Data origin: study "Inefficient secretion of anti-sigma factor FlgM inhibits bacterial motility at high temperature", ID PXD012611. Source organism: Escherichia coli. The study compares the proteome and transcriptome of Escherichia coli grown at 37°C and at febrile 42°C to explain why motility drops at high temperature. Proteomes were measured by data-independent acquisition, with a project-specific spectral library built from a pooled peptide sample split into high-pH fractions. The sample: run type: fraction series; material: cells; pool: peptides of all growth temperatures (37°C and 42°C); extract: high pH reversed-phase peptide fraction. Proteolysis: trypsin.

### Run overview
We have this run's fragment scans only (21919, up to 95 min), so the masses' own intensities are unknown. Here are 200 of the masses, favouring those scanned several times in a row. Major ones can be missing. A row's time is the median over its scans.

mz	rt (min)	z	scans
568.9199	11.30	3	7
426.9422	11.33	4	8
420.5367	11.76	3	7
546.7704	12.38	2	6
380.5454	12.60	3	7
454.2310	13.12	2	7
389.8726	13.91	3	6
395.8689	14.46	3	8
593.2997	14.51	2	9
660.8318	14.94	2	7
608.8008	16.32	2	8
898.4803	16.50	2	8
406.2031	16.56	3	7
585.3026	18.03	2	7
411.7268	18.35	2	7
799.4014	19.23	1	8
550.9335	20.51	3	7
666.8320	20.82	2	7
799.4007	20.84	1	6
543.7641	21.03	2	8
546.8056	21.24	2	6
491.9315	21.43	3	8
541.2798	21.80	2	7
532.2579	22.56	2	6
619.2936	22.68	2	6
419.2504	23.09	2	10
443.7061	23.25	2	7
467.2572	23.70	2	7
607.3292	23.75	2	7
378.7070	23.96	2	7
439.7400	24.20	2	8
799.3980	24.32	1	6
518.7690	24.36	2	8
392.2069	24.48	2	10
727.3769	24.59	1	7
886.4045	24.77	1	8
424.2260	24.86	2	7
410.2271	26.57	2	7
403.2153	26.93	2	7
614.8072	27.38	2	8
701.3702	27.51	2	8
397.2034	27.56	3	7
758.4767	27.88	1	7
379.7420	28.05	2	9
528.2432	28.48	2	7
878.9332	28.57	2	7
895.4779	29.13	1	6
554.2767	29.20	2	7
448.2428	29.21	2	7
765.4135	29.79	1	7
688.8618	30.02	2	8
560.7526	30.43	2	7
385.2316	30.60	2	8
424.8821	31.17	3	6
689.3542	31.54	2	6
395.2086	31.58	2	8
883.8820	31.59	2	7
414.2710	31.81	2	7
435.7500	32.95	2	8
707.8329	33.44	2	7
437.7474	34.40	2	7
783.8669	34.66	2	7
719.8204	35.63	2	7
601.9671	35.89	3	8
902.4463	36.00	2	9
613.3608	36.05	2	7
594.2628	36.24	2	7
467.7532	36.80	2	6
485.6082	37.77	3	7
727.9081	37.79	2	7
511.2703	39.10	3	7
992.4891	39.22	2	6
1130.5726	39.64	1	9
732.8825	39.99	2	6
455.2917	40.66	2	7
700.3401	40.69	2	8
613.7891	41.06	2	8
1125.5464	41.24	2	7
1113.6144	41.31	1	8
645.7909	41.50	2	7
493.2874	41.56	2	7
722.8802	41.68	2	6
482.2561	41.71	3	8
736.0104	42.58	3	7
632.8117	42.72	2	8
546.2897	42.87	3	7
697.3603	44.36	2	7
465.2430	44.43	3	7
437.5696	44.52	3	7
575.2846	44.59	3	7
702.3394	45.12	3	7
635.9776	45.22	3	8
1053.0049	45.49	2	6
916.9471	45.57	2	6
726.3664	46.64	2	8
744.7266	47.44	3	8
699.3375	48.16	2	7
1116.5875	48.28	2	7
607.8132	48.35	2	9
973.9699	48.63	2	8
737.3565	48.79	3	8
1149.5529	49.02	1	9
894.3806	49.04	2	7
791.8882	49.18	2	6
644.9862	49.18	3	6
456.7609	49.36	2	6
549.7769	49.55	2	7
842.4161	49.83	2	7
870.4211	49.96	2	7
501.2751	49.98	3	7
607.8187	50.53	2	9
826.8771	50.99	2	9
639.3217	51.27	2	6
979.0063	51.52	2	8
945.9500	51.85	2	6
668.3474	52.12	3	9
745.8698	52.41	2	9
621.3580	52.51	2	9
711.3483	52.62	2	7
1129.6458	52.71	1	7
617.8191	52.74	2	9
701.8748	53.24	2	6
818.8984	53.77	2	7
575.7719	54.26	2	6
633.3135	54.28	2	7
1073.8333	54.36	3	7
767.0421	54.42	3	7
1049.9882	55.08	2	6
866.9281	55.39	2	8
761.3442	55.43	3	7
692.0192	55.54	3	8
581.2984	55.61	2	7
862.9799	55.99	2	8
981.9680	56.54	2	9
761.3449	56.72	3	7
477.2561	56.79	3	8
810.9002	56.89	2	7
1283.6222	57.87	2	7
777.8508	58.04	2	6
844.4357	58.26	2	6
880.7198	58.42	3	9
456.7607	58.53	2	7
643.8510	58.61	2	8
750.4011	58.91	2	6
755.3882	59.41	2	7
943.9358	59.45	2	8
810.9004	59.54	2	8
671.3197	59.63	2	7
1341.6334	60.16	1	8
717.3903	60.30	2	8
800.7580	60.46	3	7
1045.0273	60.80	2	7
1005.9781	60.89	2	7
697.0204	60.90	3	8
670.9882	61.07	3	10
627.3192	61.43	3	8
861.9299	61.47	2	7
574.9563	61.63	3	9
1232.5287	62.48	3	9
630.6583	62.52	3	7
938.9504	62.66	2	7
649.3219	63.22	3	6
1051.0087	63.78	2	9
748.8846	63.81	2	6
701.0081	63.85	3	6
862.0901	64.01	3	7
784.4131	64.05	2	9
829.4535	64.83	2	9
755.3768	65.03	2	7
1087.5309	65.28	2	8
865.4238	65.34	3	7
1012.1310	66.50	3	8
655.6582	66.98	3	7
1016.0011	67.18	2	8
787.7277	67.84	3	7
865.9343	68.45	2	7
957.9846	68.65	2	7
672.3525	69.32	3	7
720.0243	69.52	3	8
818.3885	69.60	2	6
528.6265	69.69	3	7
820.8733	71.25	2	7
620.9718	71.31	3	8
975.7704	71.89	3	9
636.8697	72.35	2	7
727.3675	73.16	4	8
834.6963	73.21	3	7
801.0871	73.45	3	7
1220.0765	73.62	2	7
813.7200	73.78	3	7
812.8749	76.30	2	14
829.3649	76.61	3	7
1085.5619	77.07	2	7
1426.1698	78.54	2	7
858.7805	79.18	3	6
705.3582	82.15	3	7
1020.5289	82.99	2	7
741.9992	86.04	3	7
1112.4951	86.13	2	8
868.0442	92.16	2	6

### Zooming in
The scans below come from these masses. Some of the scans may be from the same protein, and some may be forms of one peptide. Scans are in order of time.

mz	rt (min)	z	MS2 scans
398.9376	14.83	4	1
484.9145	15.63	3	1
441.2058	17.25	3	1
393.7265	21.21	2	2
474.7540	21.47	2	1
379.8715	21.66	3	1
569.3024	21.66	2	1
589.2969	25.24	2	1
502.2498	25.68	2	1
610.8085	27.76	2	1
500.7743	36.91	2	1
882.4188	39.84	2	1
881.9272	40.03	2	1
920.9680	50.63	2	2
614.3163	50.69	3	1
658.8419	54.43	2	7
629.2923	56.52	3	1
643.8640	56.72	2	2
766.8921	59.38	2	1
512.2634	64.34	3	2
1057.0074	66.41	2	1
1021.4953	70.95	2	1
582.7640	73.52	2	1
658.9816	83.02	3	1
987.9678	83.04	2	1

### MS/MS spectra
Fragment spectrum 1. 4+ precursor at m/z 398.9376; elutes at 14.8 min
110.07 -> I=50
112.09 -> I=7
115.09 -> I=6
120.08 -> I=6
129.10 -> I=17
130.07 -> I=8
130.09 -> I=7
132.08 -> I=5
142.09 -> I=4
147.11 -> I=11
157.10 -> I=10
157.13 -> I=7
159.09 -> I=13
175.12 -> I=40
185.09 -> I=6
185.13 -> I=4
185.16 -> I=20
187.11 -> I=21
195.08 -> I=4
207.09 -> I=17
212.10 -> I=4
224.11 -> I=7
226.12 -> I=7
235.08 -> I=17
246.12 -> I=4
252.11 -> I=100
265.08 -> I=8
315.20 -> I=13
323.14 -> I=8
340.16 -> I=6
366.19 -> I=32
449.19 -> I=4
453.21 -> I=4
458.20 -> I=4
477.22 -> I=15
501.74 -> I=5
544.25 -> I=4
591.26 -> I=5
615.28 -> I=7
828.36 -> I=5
Likeliest peptide: HNPQNPSWADRDR - good
Source protein: Transketolase 1 (tktA, P27302)
Explained peaks:
175.12  y1
453.21  y7++
501.74  y8++
252.11  b2
477.22  b4
591.26  b5
544.25  y4-NH3
615.28  y5-NH3
235.08  b2-NH3
224.11  a2
157.10  int. PS-CO
185.09  int. PS
212.10  int. NP
226.12  int. PQ
340.16  int. NPQ
458.20  int. ADRD
110.07  Imm-H
112.09  Imm-R-NH3
159.09  Imm-W

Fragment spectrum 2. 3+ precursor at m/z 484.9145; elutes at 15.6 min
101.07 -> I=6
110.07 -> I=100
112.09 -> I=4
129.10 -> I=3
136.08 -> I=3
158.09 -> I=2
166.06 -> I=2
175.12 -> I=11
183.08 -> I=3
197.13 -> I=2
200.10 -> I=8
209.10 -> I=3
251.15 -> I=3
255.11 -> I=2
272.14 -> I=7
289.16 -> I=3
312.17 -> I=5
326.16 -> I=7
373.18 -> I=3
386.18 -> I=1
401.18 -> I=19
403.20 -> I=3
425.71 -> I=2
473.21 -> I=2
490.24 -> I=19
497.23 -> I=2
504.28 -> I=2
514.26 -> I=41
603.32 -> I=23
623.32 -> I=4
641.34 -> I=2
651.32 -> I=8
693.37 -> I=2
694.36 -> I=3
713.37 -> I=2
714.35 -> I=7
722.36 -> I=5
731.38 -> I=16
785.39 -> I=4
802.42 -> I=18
Likeliest peptide: RDELHAQLSNNR - firm
Source protein: Chromosome partition protein MukB (mukB, P22523)
Explained peaks:
175.12  y1
289.16  y2
403.20  y3
490.24  y4
603.32  y5
731.38  y6
802.42  y7
272.14  b2
401.18  b3
514.26  b4
651.32  b5
326.16  b5++
722.36  b6
425.71  b7++
158.09  y1-NH3
386.18  y3-NH3
473.21  y4-NH3
713.37  y6-H2O
714.35  y6-NH3
785.39  y7-NH3
255.11  b2-NH3
497.23  b4-NH3
373.18  a3
623.32  a5
200.10  int. AQ
209.10  int. HA
251.15  int. LH
101.07  Imm-Q
110.07  Imm-H
112.09  Imm-R-NH3

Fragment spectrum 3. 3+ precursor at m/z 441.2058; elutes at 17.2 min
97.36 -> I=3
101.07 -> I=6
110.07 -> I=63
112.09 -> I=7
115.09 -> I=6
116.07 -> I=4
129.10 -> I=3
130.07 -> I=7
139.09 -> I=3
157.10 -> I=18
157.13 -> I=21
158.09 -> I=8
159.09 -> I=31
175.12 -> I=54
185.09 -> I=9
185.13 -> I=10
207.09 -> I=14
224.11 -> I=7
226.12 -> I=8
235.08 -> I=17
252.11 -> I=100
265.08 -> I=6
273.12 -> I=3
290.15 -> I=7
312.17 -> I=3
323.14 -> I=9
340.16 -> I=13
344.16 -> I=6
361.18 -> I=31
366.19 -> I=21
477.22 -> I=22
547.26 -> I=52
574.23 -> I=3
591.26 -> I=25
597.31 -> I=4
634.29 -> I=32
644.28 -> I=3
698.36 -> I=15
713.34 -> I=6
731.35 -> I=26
Against scan 1, the neutral mass is about 271.13 Da lighter. Shared peaks include scan 1's b2, b4, b5 and y1.
Likeliest peptide: HNPQNPSWADR - firm
Source protein: Transketolase 1 (tktA, P27302)
Explained peaks:
175.12  y1
290.15  y2
361.18  y3
547.26  y4
634.29  y5
731.35  y6
252.11  b2
477.22  b4
591.26  b5
158.09  y1-NH3
273.12  y2-NH3
344.16  y3-NH3
713.34  y6-H2O
235.08  b2-NH3
574.23  b5-NH3
224.11  a2
157.10  int. PS-CO
185.09  int. PS
226.12  int. PQ
340.16  int. NPQ
101.07  Imm-Q
110.07  Imm-H
112.09  Imm-R-NH3
159.09  Imm-W

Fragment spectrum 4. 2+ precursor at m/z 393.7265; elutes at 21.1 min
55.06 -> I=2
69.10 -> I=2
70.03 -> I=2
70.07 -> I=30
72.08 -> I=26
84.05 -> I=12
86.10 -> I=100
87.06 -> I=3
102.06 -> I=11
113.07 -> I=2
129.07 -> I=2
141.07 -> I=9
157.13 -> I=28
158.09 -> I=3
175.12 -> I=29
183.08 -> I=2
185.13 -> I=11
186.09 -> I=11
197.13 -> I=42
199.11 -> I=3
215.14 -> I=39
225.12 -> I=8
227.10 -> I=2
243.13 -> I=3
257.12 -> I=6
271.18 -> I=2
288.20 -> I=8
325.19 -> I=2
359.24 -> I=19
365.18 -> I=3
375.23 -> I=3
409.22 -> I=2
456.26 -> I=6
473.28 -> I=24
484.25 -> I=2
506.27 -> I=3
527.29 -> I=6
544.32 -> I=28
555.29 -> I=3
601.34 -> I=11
Likeliest peptide: ELANAIR - firm
Source protein: Transketolase 1 (tktA, P27302)
Explained peaks:
175.12  y1
288.20  y2
359.24  y3
473.28  y4
544.32  y5
243.13  b2
158.09  y1-NH3
271.18  y2-NH3
456.26  y4-NH3
527.29  y5-NH3
225.12  b2-H2O
102.06  a1
215.14  a2
157.13  int. LA-CO
185.13  int. LA
186.09  int. AN
257.12  int. ANA
84.05  Imm-E-H2O
86.10  Imm-L/I
87.06  Imm-N

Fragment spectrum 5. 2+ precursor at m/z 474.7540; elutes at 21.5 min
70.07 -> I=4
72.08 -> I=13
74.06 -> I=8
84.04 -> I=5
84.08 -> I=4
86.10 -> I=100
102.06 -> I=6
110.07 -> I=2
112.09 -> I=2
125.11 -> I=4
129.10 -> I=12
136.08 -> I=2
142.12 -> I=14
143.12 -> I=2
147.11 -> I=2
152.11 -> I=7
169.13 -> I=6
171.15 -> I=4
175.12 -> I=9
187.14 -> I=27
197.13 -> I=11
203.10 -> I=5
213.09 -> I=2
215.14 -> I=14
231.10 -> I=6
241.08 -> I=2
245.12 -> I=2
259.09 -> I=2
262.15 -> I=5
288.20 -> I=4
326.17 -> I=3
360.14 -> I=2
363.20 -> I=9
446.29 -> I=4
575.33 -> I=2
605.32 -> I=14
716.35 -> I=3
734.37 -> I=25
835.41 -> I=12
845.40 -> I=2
Likeliest peptide: LTEELTSR - firm
Source protein: Chromosome partition protein MukB (mukB, P22523)
Explained peaks:
175.12  y1
262.15  y2
363.20  y3
605.32  y5
734.37  y6
835.41  y7
215.14  b2
245.12  y2-NH3
716.35  y6-H2O
197.13  b2-H2O
326.17  b3-H2O
187.14  a2
203.10  int. TE-CO
213.09  int. TE-H2O
231.10  int. TE
241.08  int. EE-H2O
259.09  int. EE
360.14  int. TEE
74.06  Imm-T
84.04  Imm-E-H2O
86.10  Imm-L/I
102.06  Imm-E
112.09  Imm-R-NH3

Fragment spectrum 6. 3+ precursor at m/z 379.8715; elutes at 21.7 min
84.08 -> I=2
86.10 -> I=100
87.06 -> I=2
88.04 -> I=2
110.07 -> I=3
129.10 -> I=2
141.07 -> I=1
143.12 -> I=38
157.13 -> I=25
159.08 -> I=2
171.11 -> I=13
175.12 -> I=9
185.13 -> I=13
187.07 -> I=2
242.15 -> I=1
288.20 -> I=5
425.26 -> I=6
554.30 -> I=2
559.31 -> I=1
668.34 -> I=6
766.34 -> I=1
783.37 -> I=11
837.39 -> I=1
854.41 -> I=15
Likeliest peptide: LAVADNEHLR - firm
Source protein: Chromosome partition protein MukB (mukB, P22523)
Explained peaks:
175.12  y1
288.20  y2
425.26  y3
554.30  y4
668.34  y5
783.37  y6
854.41  y7
185.13  b2
766.34  y6-NH3
157.13  a2
143.12  int. AV-CO
159.08  int. AD-CO
171.11  int. AV
187.07  int. AD
242.15  int. AVA
86.10  Imm-L/I
87.06  Imm-N
88.04  Imm-D
110.07  Imm-H

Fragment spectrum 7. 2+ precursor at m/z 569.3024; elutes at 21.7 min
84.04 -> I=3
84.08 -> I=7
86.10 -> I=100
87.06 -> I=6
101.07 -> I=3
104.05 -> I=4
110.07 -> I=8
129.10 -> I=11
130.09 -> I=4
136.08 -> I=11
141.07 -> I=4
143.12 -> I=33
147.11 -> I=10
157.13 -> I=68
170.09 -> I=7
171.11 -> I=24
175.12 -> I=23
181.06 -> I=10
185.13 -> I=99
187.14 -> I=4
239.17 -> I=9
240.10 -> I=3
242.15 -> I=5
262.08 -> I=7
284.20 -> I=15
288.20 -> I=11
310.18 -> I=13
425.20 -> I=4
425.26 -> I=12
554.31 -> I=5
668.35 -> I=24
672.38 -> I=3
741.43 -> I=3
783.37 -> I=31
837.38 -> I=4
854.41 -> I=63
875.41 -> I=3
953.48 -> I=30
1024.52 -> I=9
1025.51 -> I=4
Same neutral mass as scan 6, in a different charge state and at about the same time. Recurring here: scan 6's b2, y1, y2, y3, y4, y5, y6 and y7.
Likeliest peptide: LAVADNEHLR - firm
Source protein: Chromosome partition protein MukB (mukB, P22523)
Explained peaks:
175.12  y1
288.20  y2
425.26  y3
554.31  y4
668.35  y5
783.37  y6
854.41  y7
953.48  y8
1024.52  y9
185.13  b2
284.20  b3
837.38  y7-NH3
157.13  a2
143.12  int. AV-CO
171.11  int. AV
242.15  int. AVA
84.04  Imm-E-H2O
86.10  Imm-L/I
87.06  Imm-N
110.07  Imm-H

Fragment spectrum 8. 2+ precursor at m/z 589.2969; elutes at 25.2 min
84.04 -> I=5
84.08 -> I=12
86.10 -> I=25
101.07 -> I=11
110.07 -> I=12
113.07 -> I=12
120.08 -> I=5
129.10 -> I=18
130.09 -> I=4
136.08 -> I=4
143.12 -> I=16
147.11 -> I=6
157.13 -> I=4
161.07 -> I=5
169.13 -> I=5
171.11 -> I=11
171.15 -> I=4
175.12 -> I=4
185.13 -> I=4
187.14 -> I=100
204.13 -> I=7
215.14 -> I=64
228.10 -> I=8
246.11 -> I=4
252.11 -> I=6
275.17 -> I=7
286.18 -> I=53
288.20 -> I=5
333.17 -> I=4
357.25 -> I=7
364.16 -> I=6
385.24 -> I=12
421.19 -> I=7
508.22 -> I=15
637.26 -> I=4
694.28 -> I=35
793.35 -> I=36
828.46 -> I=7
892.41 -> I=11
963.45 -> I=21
Likeliest peptide: TLAVVGESGC[Carbamidomethyl]GK - firm
Source protein: Dipeptide transport ATP-binding protein DppF (dppF, P37313)
Explained peaks:
147.11  y1
204.13  y2
364.16  y3
421.19  y4
508.22  y5
637.26  y6
694.28  y7
793.35  y8
892.41  y9
963.45  y10
215.14  b2
286.18  b3
385.24  b4
129.10  y1-H2O
130.09  y1-NH3
187.14  a2
357.25  a4
143.12  int. AV-CO
157.13  int. LA-CO
171.11  int. AV
185.13  int. LA
84.04  Imm-E-H2O
84.08  Imm-K-NH3
86.10  Imm-L/I

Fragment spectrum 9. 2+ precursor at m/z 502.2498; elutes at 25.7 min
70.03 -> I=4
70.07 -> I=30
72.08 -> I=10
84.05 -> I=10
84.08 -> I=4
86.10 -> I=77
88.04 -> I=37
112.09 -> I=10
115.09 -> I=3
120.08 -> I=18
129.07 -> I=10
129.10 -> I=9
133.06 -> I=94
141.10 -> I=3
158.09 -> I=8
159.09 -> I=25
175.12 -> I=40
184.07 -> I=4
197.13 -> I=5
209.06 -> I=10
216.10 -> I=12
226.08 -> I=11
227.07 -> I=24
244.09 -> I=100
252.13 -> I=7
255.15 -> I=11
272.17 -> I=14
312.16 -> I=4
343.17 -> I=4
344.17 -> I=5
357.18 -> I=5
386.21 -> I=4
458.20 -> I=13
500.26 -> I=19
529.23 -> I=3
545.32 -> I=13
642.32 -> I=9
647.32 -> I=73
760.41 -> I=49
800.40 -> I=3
Likeliest peptide: DQIFNNPR - firm
Source protein: Dipeptide transport ATP-binding protein DppF (dppF, P37313)
Explained peaks:
175.12  y1
272.17  y2
386.21  y3
500.26  y4
647.32  y5
760.41  y6
244.09  b2
357.18  b3
158.09  y1-NH3
255.15  y2-NH3
226.08  b2-H2O
227.07  b2-NH3
88.04  a1
216.10  a2
70.07  Imm-P
84.05  Imm-Q-NH3
86.10  Imm-L/I
112.09  Imm-R-NH3
120.08  Imm-F
Likely co-fragmented peptide: RADDALWR, 2+, precursor 501.76. Ions: b3 343.17, b4 458.20, b5 529.23, y4 545.32, b6 642.32

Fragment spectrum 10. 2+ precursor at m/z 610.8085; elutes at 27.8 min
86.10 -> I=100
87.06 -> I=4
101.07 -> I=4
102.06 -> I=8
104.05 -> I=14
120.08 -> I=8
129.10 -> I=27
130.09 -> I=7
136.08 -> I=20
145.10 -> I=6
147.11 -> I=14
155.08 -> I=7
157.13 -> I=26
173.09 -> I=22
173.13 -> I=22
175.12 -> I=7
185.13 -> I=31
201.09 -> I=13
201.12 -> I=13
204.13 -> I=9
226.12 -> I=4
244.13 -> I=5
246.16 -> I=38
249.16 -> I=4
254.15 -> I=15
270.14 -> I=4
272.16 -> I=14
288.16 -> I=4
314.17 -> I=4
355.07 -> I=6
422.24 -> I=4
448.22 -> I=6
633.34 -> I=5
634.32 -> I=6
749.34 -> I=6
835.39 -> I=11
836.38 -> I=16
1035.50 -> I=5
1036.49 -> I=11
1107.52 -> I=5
Likeliest peptide: IASLSDSVSN[Deamidated]AR - firm
Source protein: Chromosome partition protein MukB (mukB, P22523)
Explained peaks:
175.12  y1
246.16  y2
448.22  y4
634.32  y6
749.34  y7
836.38  y8
1036.49  y10
1107.52  y11
185.13  b2
272.16  b3
254.15  b3-H2O
157.13  a2
173.13  int. SL-CO
201.12  int. SL
270.14  int. SLS-H2O
288.16  int. SLS
86.10  Imm-L/I

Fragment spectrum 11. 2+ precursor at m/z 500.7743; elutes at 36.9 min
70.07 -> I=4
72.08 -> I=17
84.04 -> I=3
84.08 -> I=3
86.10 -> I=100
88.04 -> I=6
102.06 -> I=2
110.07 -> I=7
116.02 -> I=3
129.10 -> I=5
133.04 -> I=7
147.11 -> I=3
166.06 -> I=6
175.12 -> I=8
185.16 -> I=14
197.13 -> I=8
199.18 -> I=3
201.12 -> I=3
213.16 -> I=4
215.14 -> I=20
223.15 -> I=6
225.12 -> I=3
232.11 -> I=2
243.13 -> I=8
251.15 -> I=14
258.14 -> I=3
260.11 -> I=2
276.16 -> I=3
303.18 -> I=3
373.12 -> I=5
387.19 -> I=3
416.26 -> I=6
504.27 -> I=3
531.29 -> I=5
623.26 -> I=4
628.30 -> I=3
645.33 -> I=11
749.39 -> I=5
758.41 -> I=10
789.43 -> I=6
Likeliest peptide: ELLNDLQR - firm
Source protein: Chromosome partition protein MukB (mukB, P22523)
Explained peaks:
175.12  y1
303.18  y2
416.26  y3
531.29  y4
645.33  y5
758.41  y6
243.13  b2
628.30  y5-NH3
225.12  b2-H2O
102.06  a1
215.14  a2
84.04  Imm-E-H2O
86.10  Imm-L/I
88.04  Imm-D

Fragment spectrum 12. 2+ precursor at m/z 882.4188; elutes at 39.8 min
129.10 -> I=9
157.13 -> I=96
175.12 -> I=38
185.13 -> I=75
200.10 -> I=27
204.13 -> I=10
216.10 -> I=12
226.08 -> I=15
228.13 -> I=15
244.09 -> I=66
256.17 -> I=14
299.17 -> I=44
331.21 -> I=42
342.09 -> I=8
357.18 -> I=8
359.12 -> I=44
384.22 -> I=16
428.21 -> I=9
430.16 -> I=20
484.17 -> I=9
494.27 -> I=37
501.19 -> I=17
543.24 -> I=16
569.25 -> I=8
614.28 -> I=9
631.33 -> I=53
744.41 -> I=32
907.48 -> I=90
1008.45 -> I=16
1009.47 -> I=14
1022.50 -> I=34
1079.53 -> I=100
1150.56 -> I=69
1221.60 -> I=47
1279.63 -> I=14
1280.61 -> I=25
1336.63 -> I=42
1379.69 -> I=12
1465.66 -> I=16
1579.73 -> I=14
Likeliest peptide: AINEDAAGN[Deamidated]YIHYGVR - firm
Source protein: Transketolase 1 (tktA, P27302)
Explained peaks:
175.12  y1
331.21  y3
494.27  y4
631.33  y5
744.41  y6
907.48  y7
1022.50  y8
1079.53  y9
1150.56  y10
1221.60  y11
1336.63  y12
1465.66  y13
185.13  b2
299.17  b3
428.21  b4
543.24  b5
614.28  b6
157.13  a2
200.10  int. AAG
216.10  int. NE-CO
226.08  int. NE-H2O
228.13  int. IN
244.09  int. NE
357.18  int. INE
359.12  int. NED
430.16  int. NEDA

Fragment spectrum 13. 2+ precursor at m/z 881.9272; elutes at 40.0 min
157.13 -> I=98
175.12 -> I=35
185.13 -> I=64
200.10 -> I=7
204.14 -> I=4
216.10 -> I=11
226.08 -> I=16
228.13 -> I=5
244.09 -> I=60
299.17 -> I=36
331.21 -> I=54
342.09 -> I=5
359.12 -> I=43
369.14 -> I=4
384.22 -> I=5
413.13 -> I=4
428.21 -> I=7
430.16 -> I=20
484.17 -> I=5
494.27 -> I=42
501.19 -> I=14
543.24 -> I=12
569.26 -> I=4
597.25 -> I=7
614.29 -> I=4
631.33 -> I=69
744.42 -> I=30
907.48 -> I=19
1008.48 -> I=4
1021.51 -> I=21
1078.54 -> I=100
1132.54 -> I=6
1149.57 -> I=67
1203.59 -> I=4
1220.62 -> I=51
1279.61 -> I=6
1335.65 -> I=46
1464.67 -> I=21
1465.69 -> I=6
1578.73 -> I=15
Relative to scan 12, this peptide measures about 0.98 Da lighter. The peaks in common include scan 12's b5, b6, y1, y3, y4, y5, y6 and y7. Shifted by that mass: scan 12's y9 to 1078.54, y10 to 1149.57, y11 to 1220.62, y12 to 1335.65.
Likeliest peptide: AINEDAAGNYIHYGVR - firm
Source protein: Transketolase 1 (tktA, P27302)
Explained peaks:
175.12  y1
331.21  y3
494.27  y4
631.33  y5
744.42  y6
907.48  y7
1078.54  y9
1149.57  y10
1220.62  y11
1335.65  y12
1578.73  y14
185.13  b2
299.17  b3
428.21  b4
543.24  b5
614.29  b6
1132.54  b11
1203.59  y11-NH3
597.25  b6-NH3
157.13  a2
200.10  int. AAG
216.10  int. NE-CO
226.08  int. NE-H2O
228.13  int. IN
244.09  int. NE
359.12  int. NED
430.16  int. NEDA

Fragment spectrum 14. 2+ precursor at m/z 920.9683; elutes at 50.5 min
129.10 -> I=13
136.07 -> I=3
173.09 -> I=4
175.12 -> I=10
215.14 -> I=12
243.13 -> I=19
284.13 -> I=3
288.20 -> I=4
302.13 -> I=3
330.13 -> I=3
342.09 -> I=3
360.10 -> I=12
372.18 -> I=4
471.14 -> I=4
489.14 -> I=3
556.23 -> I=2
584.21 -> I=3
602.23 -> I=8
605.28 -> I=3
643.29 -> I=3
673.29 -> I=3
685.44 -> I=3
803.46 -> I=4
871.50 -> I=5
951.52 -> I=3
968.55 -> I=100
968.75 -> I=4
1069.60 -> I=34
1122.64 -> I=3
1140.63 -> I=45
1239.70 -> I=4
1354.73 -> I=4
Likeliest peptide: LEEDDVATPGEGQVLLR - firm
Source protein: NADPH-dependent curcumin reductase (curA, P76113)
Explained peaks:
175.12  y1
288.20  y2
685.44  y6
871.50  y8
968.55  y9
1069.60  y10
1140.63  y11
1239.70  y12
1354.73  y13
243.13  b2
372.18  b3
602.23  b5
951.52  y9-NH3
1122.64  y11-H2O
584.21  b5-H2O
215.14  a2
173.09  int. AT
284.13  int. PGE
330.13  int. DDV
342.09  int. EDD-H2O
360.10  int. EDD
489.14  int. EEDD

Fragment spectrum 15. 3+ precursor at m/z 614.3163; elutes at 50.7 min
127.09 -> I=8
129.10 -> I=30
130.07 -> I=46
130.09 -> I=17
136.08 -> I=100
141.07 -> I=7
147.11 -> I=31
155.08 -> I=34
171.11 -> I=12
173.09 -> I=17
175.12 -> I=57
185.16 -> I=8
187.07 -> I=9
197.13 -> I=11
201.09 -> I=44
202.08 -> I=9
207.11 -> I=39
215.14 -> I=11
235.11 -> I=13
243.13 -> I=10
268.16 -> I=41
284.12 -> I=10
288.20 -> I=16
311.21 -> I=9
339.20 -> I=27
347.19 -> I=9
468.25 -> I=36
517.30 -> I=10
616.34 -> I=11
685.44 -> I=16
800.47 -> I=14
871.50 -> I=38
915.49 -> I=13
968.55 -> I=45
The same neutral mass as scan 14, at another charge and at about the same time. Shared peaks include scan 14's b2, y1, y2, y6, y8 and y9.
Likeliest peptide: LEEDDVATPGEGQVLLR - good
Source protein: NADPH-dependent curcumin reductase (curA, P76113)
Explained peaks:
175.12  y1
288.20  y2
685.44  y6
871.50  y8
968.55  y9
243.13  b2
215.14  a2
284.12  int. PGE

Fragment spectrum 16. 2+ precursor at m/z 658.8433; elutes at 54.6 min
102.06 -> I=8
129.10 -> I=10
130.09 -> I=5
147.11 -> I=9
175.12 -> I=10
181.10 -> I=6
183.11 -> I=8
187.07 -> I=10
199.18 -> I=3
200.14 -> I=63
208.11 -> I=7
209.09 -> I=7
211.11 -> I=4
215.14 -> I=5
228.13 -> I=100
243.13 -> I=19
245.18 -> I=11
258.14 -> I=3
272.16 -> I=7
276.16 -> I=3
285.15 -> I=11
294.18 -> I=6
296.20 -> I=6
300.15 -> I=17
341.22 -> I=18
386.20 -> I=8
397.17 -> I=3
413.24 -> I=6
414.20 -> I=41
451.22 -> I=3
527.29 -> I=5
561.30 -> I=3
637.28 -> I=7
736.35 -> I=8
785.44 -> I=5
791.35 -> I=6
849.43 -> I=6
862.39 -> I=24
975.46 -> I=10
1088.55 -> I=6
Likeliest peptide: LNLLADDSLADR via the M+1 peak - good
Source protein: Chromosome partition protein MukB (mukB, P22523)
Explained peaks:
175.12  y1
561.30  y5
791.35  y7
862.39  y8
975.46  y9
1088.55  y10
228.13  b2
341.22  b3
211.11  b2-NH3
200.14  a2
187.07  int. AD
272.16  int. SLA
300.15  int. LAD
413.24  int. LLAD

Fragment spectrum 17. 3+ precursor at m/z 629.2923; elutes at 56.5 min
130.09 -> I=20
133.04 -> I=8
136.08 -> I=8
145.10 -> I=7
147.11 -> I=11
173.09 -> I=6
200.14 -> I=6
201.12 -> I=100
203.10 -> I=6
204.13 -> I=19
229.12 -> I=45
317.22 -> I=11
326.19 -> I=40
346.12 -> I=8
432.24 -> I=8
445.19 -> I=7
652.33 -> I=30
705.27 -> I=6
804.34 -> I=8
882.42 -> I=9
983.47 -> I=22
Likeliest peptide: DLMGC[Carbamidomethyl]QVVTTEGYDLGK - firm
Source protein: Ribosome maturation factor RimM (rimM, P0A7X8)
Explained peaks:
147.11  y1
204.13  y2
317.22  y3
432.24  y4
652.33  y6
882.42  y8
983.47  y9
229.12  b2
705.27  b6
804.34  b7
130.09  y1-NH3
201.12  a2
203.10  int. TT
346.12  int. GC[Carbamidomethyl]Q
445.19  int. GC[Carbamidomethyl]QV
133.04  Imm-C(cam)
136.08  Imm-Y

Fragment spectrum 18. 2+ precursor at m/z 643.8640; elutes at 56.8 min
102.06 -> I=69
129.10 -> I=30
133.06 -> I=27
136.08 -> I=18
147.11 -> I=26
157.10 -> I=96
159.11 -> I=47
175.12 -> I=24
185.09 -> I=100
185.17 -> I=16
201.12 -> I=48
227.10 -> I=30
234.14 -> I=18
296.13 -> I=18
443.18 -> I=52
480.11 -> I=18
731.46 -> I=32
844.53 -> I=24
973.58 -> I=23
Likeliest peptide: SPEEITLLAVSK - firm
Source protein: Pyridoxal phosphate homeostasis protein (yggS, P67082)
Explained peaks:
147.11  y1
234.14  y2
731.46  y7
844.53  y8
973.58  y9
185.09  b2
443.18  b4
129.10  y1-H2O
296.13  b3-H2O
157.10  a2
227.10  int. PE
102.06  Imm-E

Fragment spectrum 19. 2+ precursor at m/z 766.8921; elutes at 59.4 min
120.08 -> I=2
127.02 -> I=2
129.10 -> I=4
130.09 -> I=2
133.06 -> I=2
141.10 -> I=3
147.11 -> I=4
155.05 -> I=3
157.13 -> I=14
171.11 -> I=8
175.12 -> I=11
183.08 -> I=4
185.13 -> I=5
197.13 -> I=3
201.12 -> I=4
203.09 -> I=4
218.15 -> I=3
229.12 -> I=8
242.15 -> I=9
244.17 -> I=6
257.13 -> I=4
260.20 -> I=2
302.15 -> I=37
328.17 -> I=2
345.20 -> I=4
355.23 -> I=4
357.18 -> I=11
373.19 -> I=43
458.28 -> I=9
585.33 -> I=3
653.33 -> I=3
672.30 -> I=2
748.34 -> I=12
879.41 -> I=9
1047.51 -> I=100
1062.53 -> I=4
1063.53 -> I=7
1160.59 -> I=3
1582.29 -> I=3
Likeliest peptide: GLMAIPAPESEYVR - firm
Source protein: Pyridoxal phosphate homeostasis protein (yggS, P67082)
Explained peaks:
175.12  y1
653.33  y5
879.41  y7
1047.51  y9
1160.59  y10
171.11  b2
302.15  b3
373.19  b4
345.20  a4
157.13  int. AI-CO
185.13  int. AI
203.09  int. MA

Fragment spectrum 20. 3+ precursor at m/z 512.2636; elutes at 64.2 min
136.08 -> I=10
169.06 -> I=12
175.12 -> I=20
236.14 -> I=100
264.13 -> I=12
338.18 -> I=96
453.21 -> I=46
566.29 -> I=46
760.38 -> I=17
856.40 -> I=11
Likeliest peptide: TPQTIGEELLDYR - good
Source protein: Chromosome partition protein MukB (mukB, P22523)
Explained peaks:
175.12  y1
338.18  y2
453.21  y3
566.29  y4
856.40  b8
136.08  Imm-Y

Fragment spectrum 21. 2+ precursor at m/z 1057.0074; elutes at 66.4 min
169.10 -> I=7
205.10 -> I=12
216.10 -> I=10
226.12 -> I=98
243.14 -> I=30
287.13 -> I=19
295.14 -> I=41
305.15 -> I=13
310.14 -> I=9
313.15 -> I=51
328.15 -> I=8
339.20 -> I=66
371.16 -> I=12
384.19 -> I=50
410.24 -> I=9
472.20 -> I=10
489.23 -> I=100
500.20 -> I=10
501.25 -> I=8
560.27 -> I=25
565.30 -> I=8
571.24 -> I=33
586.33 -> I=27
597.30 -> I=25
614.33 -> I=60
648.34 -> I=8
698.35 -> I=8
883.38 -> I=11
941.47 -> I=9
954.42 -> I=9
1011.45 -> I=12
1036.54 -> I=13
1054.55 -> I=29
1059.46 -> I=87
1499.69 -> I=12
Likeliest peptide: GFAPQLPETLPGTDEAPSQAS - good
Source protein: Chromosome partition protein MukB (mukB, P22523)
Explained peaks:
305.15  y3
489.23  y5
560.27  y6
1059.46  y11
1499.69  y15
205.10  b2
501.25  b5
614.33  b6
941.47  b9
1054.55  b10
287.13  y3-H2O
472.20  y5-NH3
597.30  b6-NH3
1036.54  b10-H2O
586.33  a6
169.10  int. AP
216.10  int. SQ
226.12  int. PQ
295.14  int. PSQ-H2O
310.14  int. PET-H2O
313.15  int. PSQ
328.15  int. PET
339.20  int. PQL
371.16  int. PGTD
384.19  int. APSQ
410.24  int. APQL
500.20  int. PGTDE
565.30  int. PQLPE
571.24  int. PGTDEA

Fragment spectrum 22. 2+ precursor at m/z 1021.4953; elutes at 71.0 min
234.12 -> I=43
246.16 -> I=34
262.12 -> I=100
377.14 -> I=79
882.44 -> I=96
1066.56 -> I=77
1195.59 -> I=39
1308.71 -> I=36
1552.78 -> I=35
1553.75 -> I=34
Likeliest peptide: NFDIDELEALHQELEAR - firm
Source protein: Chromosome partition protein MukB (mukB, P22523)
Explained peaks:
246.16  y2
882.44  y7
1066.56  y9
1195.59  y10
262.12  b2
377.14  b3
234.12  a2

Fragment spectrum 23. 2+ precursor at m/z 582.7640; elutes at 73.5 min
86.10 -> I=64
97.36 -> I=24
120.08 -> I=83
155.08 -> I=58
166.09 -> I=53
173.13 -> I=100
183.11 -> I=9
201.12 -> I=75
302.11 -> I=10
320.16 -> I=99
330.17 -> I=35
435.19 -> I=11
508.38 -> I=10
Likeliest peptide: SIEVDWDPGF - firm
Source protein: Ribosome maturation factor RimM (rimM, P0A7X8)
Explained peaks:
166.09  y1
320.16  y3
435.19  y4
201.12  b2
330.17  b3
183.11  b2-H2O
173.13  a2
155.08  int. PG
302.11  int. DW
86.10  Imm-L/I
120.08  Imm-F

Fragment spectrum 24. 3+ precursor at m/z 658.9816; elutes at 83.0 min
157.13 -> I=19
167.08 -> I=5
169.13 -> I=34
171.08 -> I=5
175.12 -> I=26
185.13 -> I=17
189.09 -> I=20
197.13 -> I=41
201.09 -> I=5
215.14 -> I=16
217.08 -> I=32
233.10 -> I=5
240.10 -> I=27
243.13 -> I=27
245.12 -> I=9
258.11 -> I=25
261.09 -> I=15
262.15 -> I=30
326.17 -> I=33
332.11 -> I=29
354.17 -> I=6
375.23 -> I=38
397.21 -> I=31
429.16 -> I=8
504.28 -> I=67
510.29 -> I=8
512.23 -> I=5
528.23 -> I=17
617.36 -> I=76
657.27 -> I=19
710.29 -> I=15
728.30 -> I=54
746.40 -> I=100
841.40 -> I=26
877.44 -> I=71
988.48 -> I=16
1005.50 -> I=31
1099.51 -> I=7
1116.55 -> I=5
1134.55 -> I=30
Likeliest peptide: TDDPVEAIEQMEIELSR - firm
Source protein: Chromosome partition protein MukB (mukB, P22523)
Explained peaks:
175.12  y1
262.15  y2
375.23  y3
504.28  y4
617.36  y5
746.40  y6
877.44  y7
1005.50  y8
1134.55  y9
217.08  b2
332.11  b3
429.16  b4
528.23  b5
657.27  b6
841.40  b8
245.12  y2-NH3
988.48  y8-NH3
710.29  b7-H2O
189.09  a2
157.13  int. AI-CO
169.13  int. PV-CO
185.13  int. AI
197.13  int. PV
201.09  int. EA
215.14  int. IE-CO
233.10  int. ME-CO
240.10  int. EQ-H2O
243.13  int. IE
258.11  int. EQ
261.09  int. ME
326.17  int. PVE
397.21  int. PVEA
510.29  int. PVEAI

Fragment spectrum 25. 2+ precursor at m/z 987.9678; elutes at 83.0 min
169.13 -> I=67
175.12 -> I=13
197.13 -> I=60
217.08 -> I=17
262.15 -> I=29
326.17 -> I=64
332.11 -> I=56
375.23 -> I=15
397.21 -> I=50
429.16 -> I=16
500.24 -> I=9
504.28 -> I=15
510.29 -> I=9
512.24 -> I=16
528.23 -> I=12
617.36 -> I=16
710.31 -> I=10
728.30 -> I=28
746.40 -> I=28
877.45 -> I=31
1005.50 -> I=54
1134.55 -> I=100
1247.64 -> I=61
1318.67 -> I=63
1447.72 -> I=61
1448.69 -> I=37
The same neutral mass as scan 24, in a different charge state and at about the same time. The peaks in common include that scan's y2, y3, y4, y5, y6, y7, y8 and y9.
Likeliest peptide: TDDPVEAIEQMEIELSR - firm
Source protein: Chromosome partition protein MukB (mukB, P22523)
Explained peaks:
175.12  y1
262.15  y2
375.23  y3
504.28  y4
617.36  y5
746.40  y6
877.45  y7
1005.50  y8
1134.55  y9
1247.64  y10
1318.67  y11
1447.72  y12
217.08  b2
332.11  b3
429.16  b4
528.23  b5
728.30  b7
500.24  a5
169.13  int. PV-CO
197.13  int. PV
326.17  int. PVE
397.21  int. PVEA
510.29  int. PVEAI

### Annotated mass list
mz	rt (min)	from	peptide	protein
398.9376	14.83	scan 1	HNPQNPSWADRDR	tktA
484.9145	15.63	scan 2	RDELHAQLSNNR	mukB
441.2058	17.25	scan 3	HNPQNPSWADR	tktA
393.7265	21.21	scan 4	ELANAIR	tktA
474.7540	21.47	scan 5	LTEELTSR	mukB
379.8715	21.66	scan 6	LAVADNEHLR	mukB
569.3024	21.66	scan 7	LAVADNEHLR	mukB
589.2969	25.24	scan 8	TLAVVGESGC[Carbamidomethyl]GK	dppF
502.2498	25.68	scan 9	DQIFNNPR	dppF
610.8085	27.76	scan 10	IASLSDSVSN[Deamidated]AR	mukB
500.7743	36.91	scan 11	ELLNDLQR	mukB
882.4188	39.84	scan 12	AINEDAAGN[Deamidated]YIHYGVR	tktA
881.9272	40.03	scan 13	AINEDAAGNYIHYGVR	tktA
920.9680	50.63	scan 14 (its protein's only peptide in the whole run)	LEEDDVATPGEGQVLLR	curA (rests on one peptide)
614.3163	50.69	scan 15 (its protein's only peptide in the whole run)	LEEDDVATPGEGQVLLR	curA (rests on one peptide)
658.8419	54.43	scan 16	LNLLADDSLADR via the M+1 peak	mukB
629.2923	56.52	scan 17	DLMGC[Carbamidomethyl]QVVTTEGYDLGK	rimM
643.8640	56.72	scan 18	SPEEITLLAVSK	yggS
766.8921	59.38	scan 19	GLMAIPAPESEYVR	yggS
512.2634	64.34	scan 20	TPQTIGEELLDYR	mukB
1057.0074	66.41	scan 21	GFAPQLPETLPGTDEAPSQAS	mukB
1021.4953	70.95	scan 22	NFDIDELEALHQELEAR	mukB
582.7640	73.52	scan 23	SIEVDWDPGF	rimM
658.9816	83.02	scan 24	TDDPVEAIEQMEIELSR	mukB
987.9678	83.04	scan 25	TDDPVEAIEQMEIELSR	mukB

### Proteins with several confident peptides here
- Scans 1, 3, 4, 12 and 13: 4 peptides of Transketolase 1 (tktA, P27302). These scans cover residues 6-12, 47-59 and 395-410 of its 663 residues.
- Scans 2, 5, 6, 7, 10, 11, 16, 20, 21, 22, 24 and 25: 10 peptides of Chromosome partition protein MukB (mukB, P22523). These scans cover residues 549-577, 883-894, 1033-1040, 1061-1072, 1159-1168, 1205-1229, 1329-1341 and 1466-1486 of its 1486 residues.
- Scans 8 and 9: 2 peptides of Dipeptide transport ATP-binding protein DppF (dppF, P37313). These scans cover residues 50-61 and 247-254 of its 334 residues.
- Scans 17 and 23: 2 peptides of Ribosome maturation factor RimM (rimM, P0A7X8). These scans cover residues 110-126 and 173-182 of its 182 residues.
- Scans 18 and 19: 2 peptides of Pyridoxal phosphate homeostasis protein (yggS, P67082). These scans cover residues 25-36 and 162-175 of its 234 residues.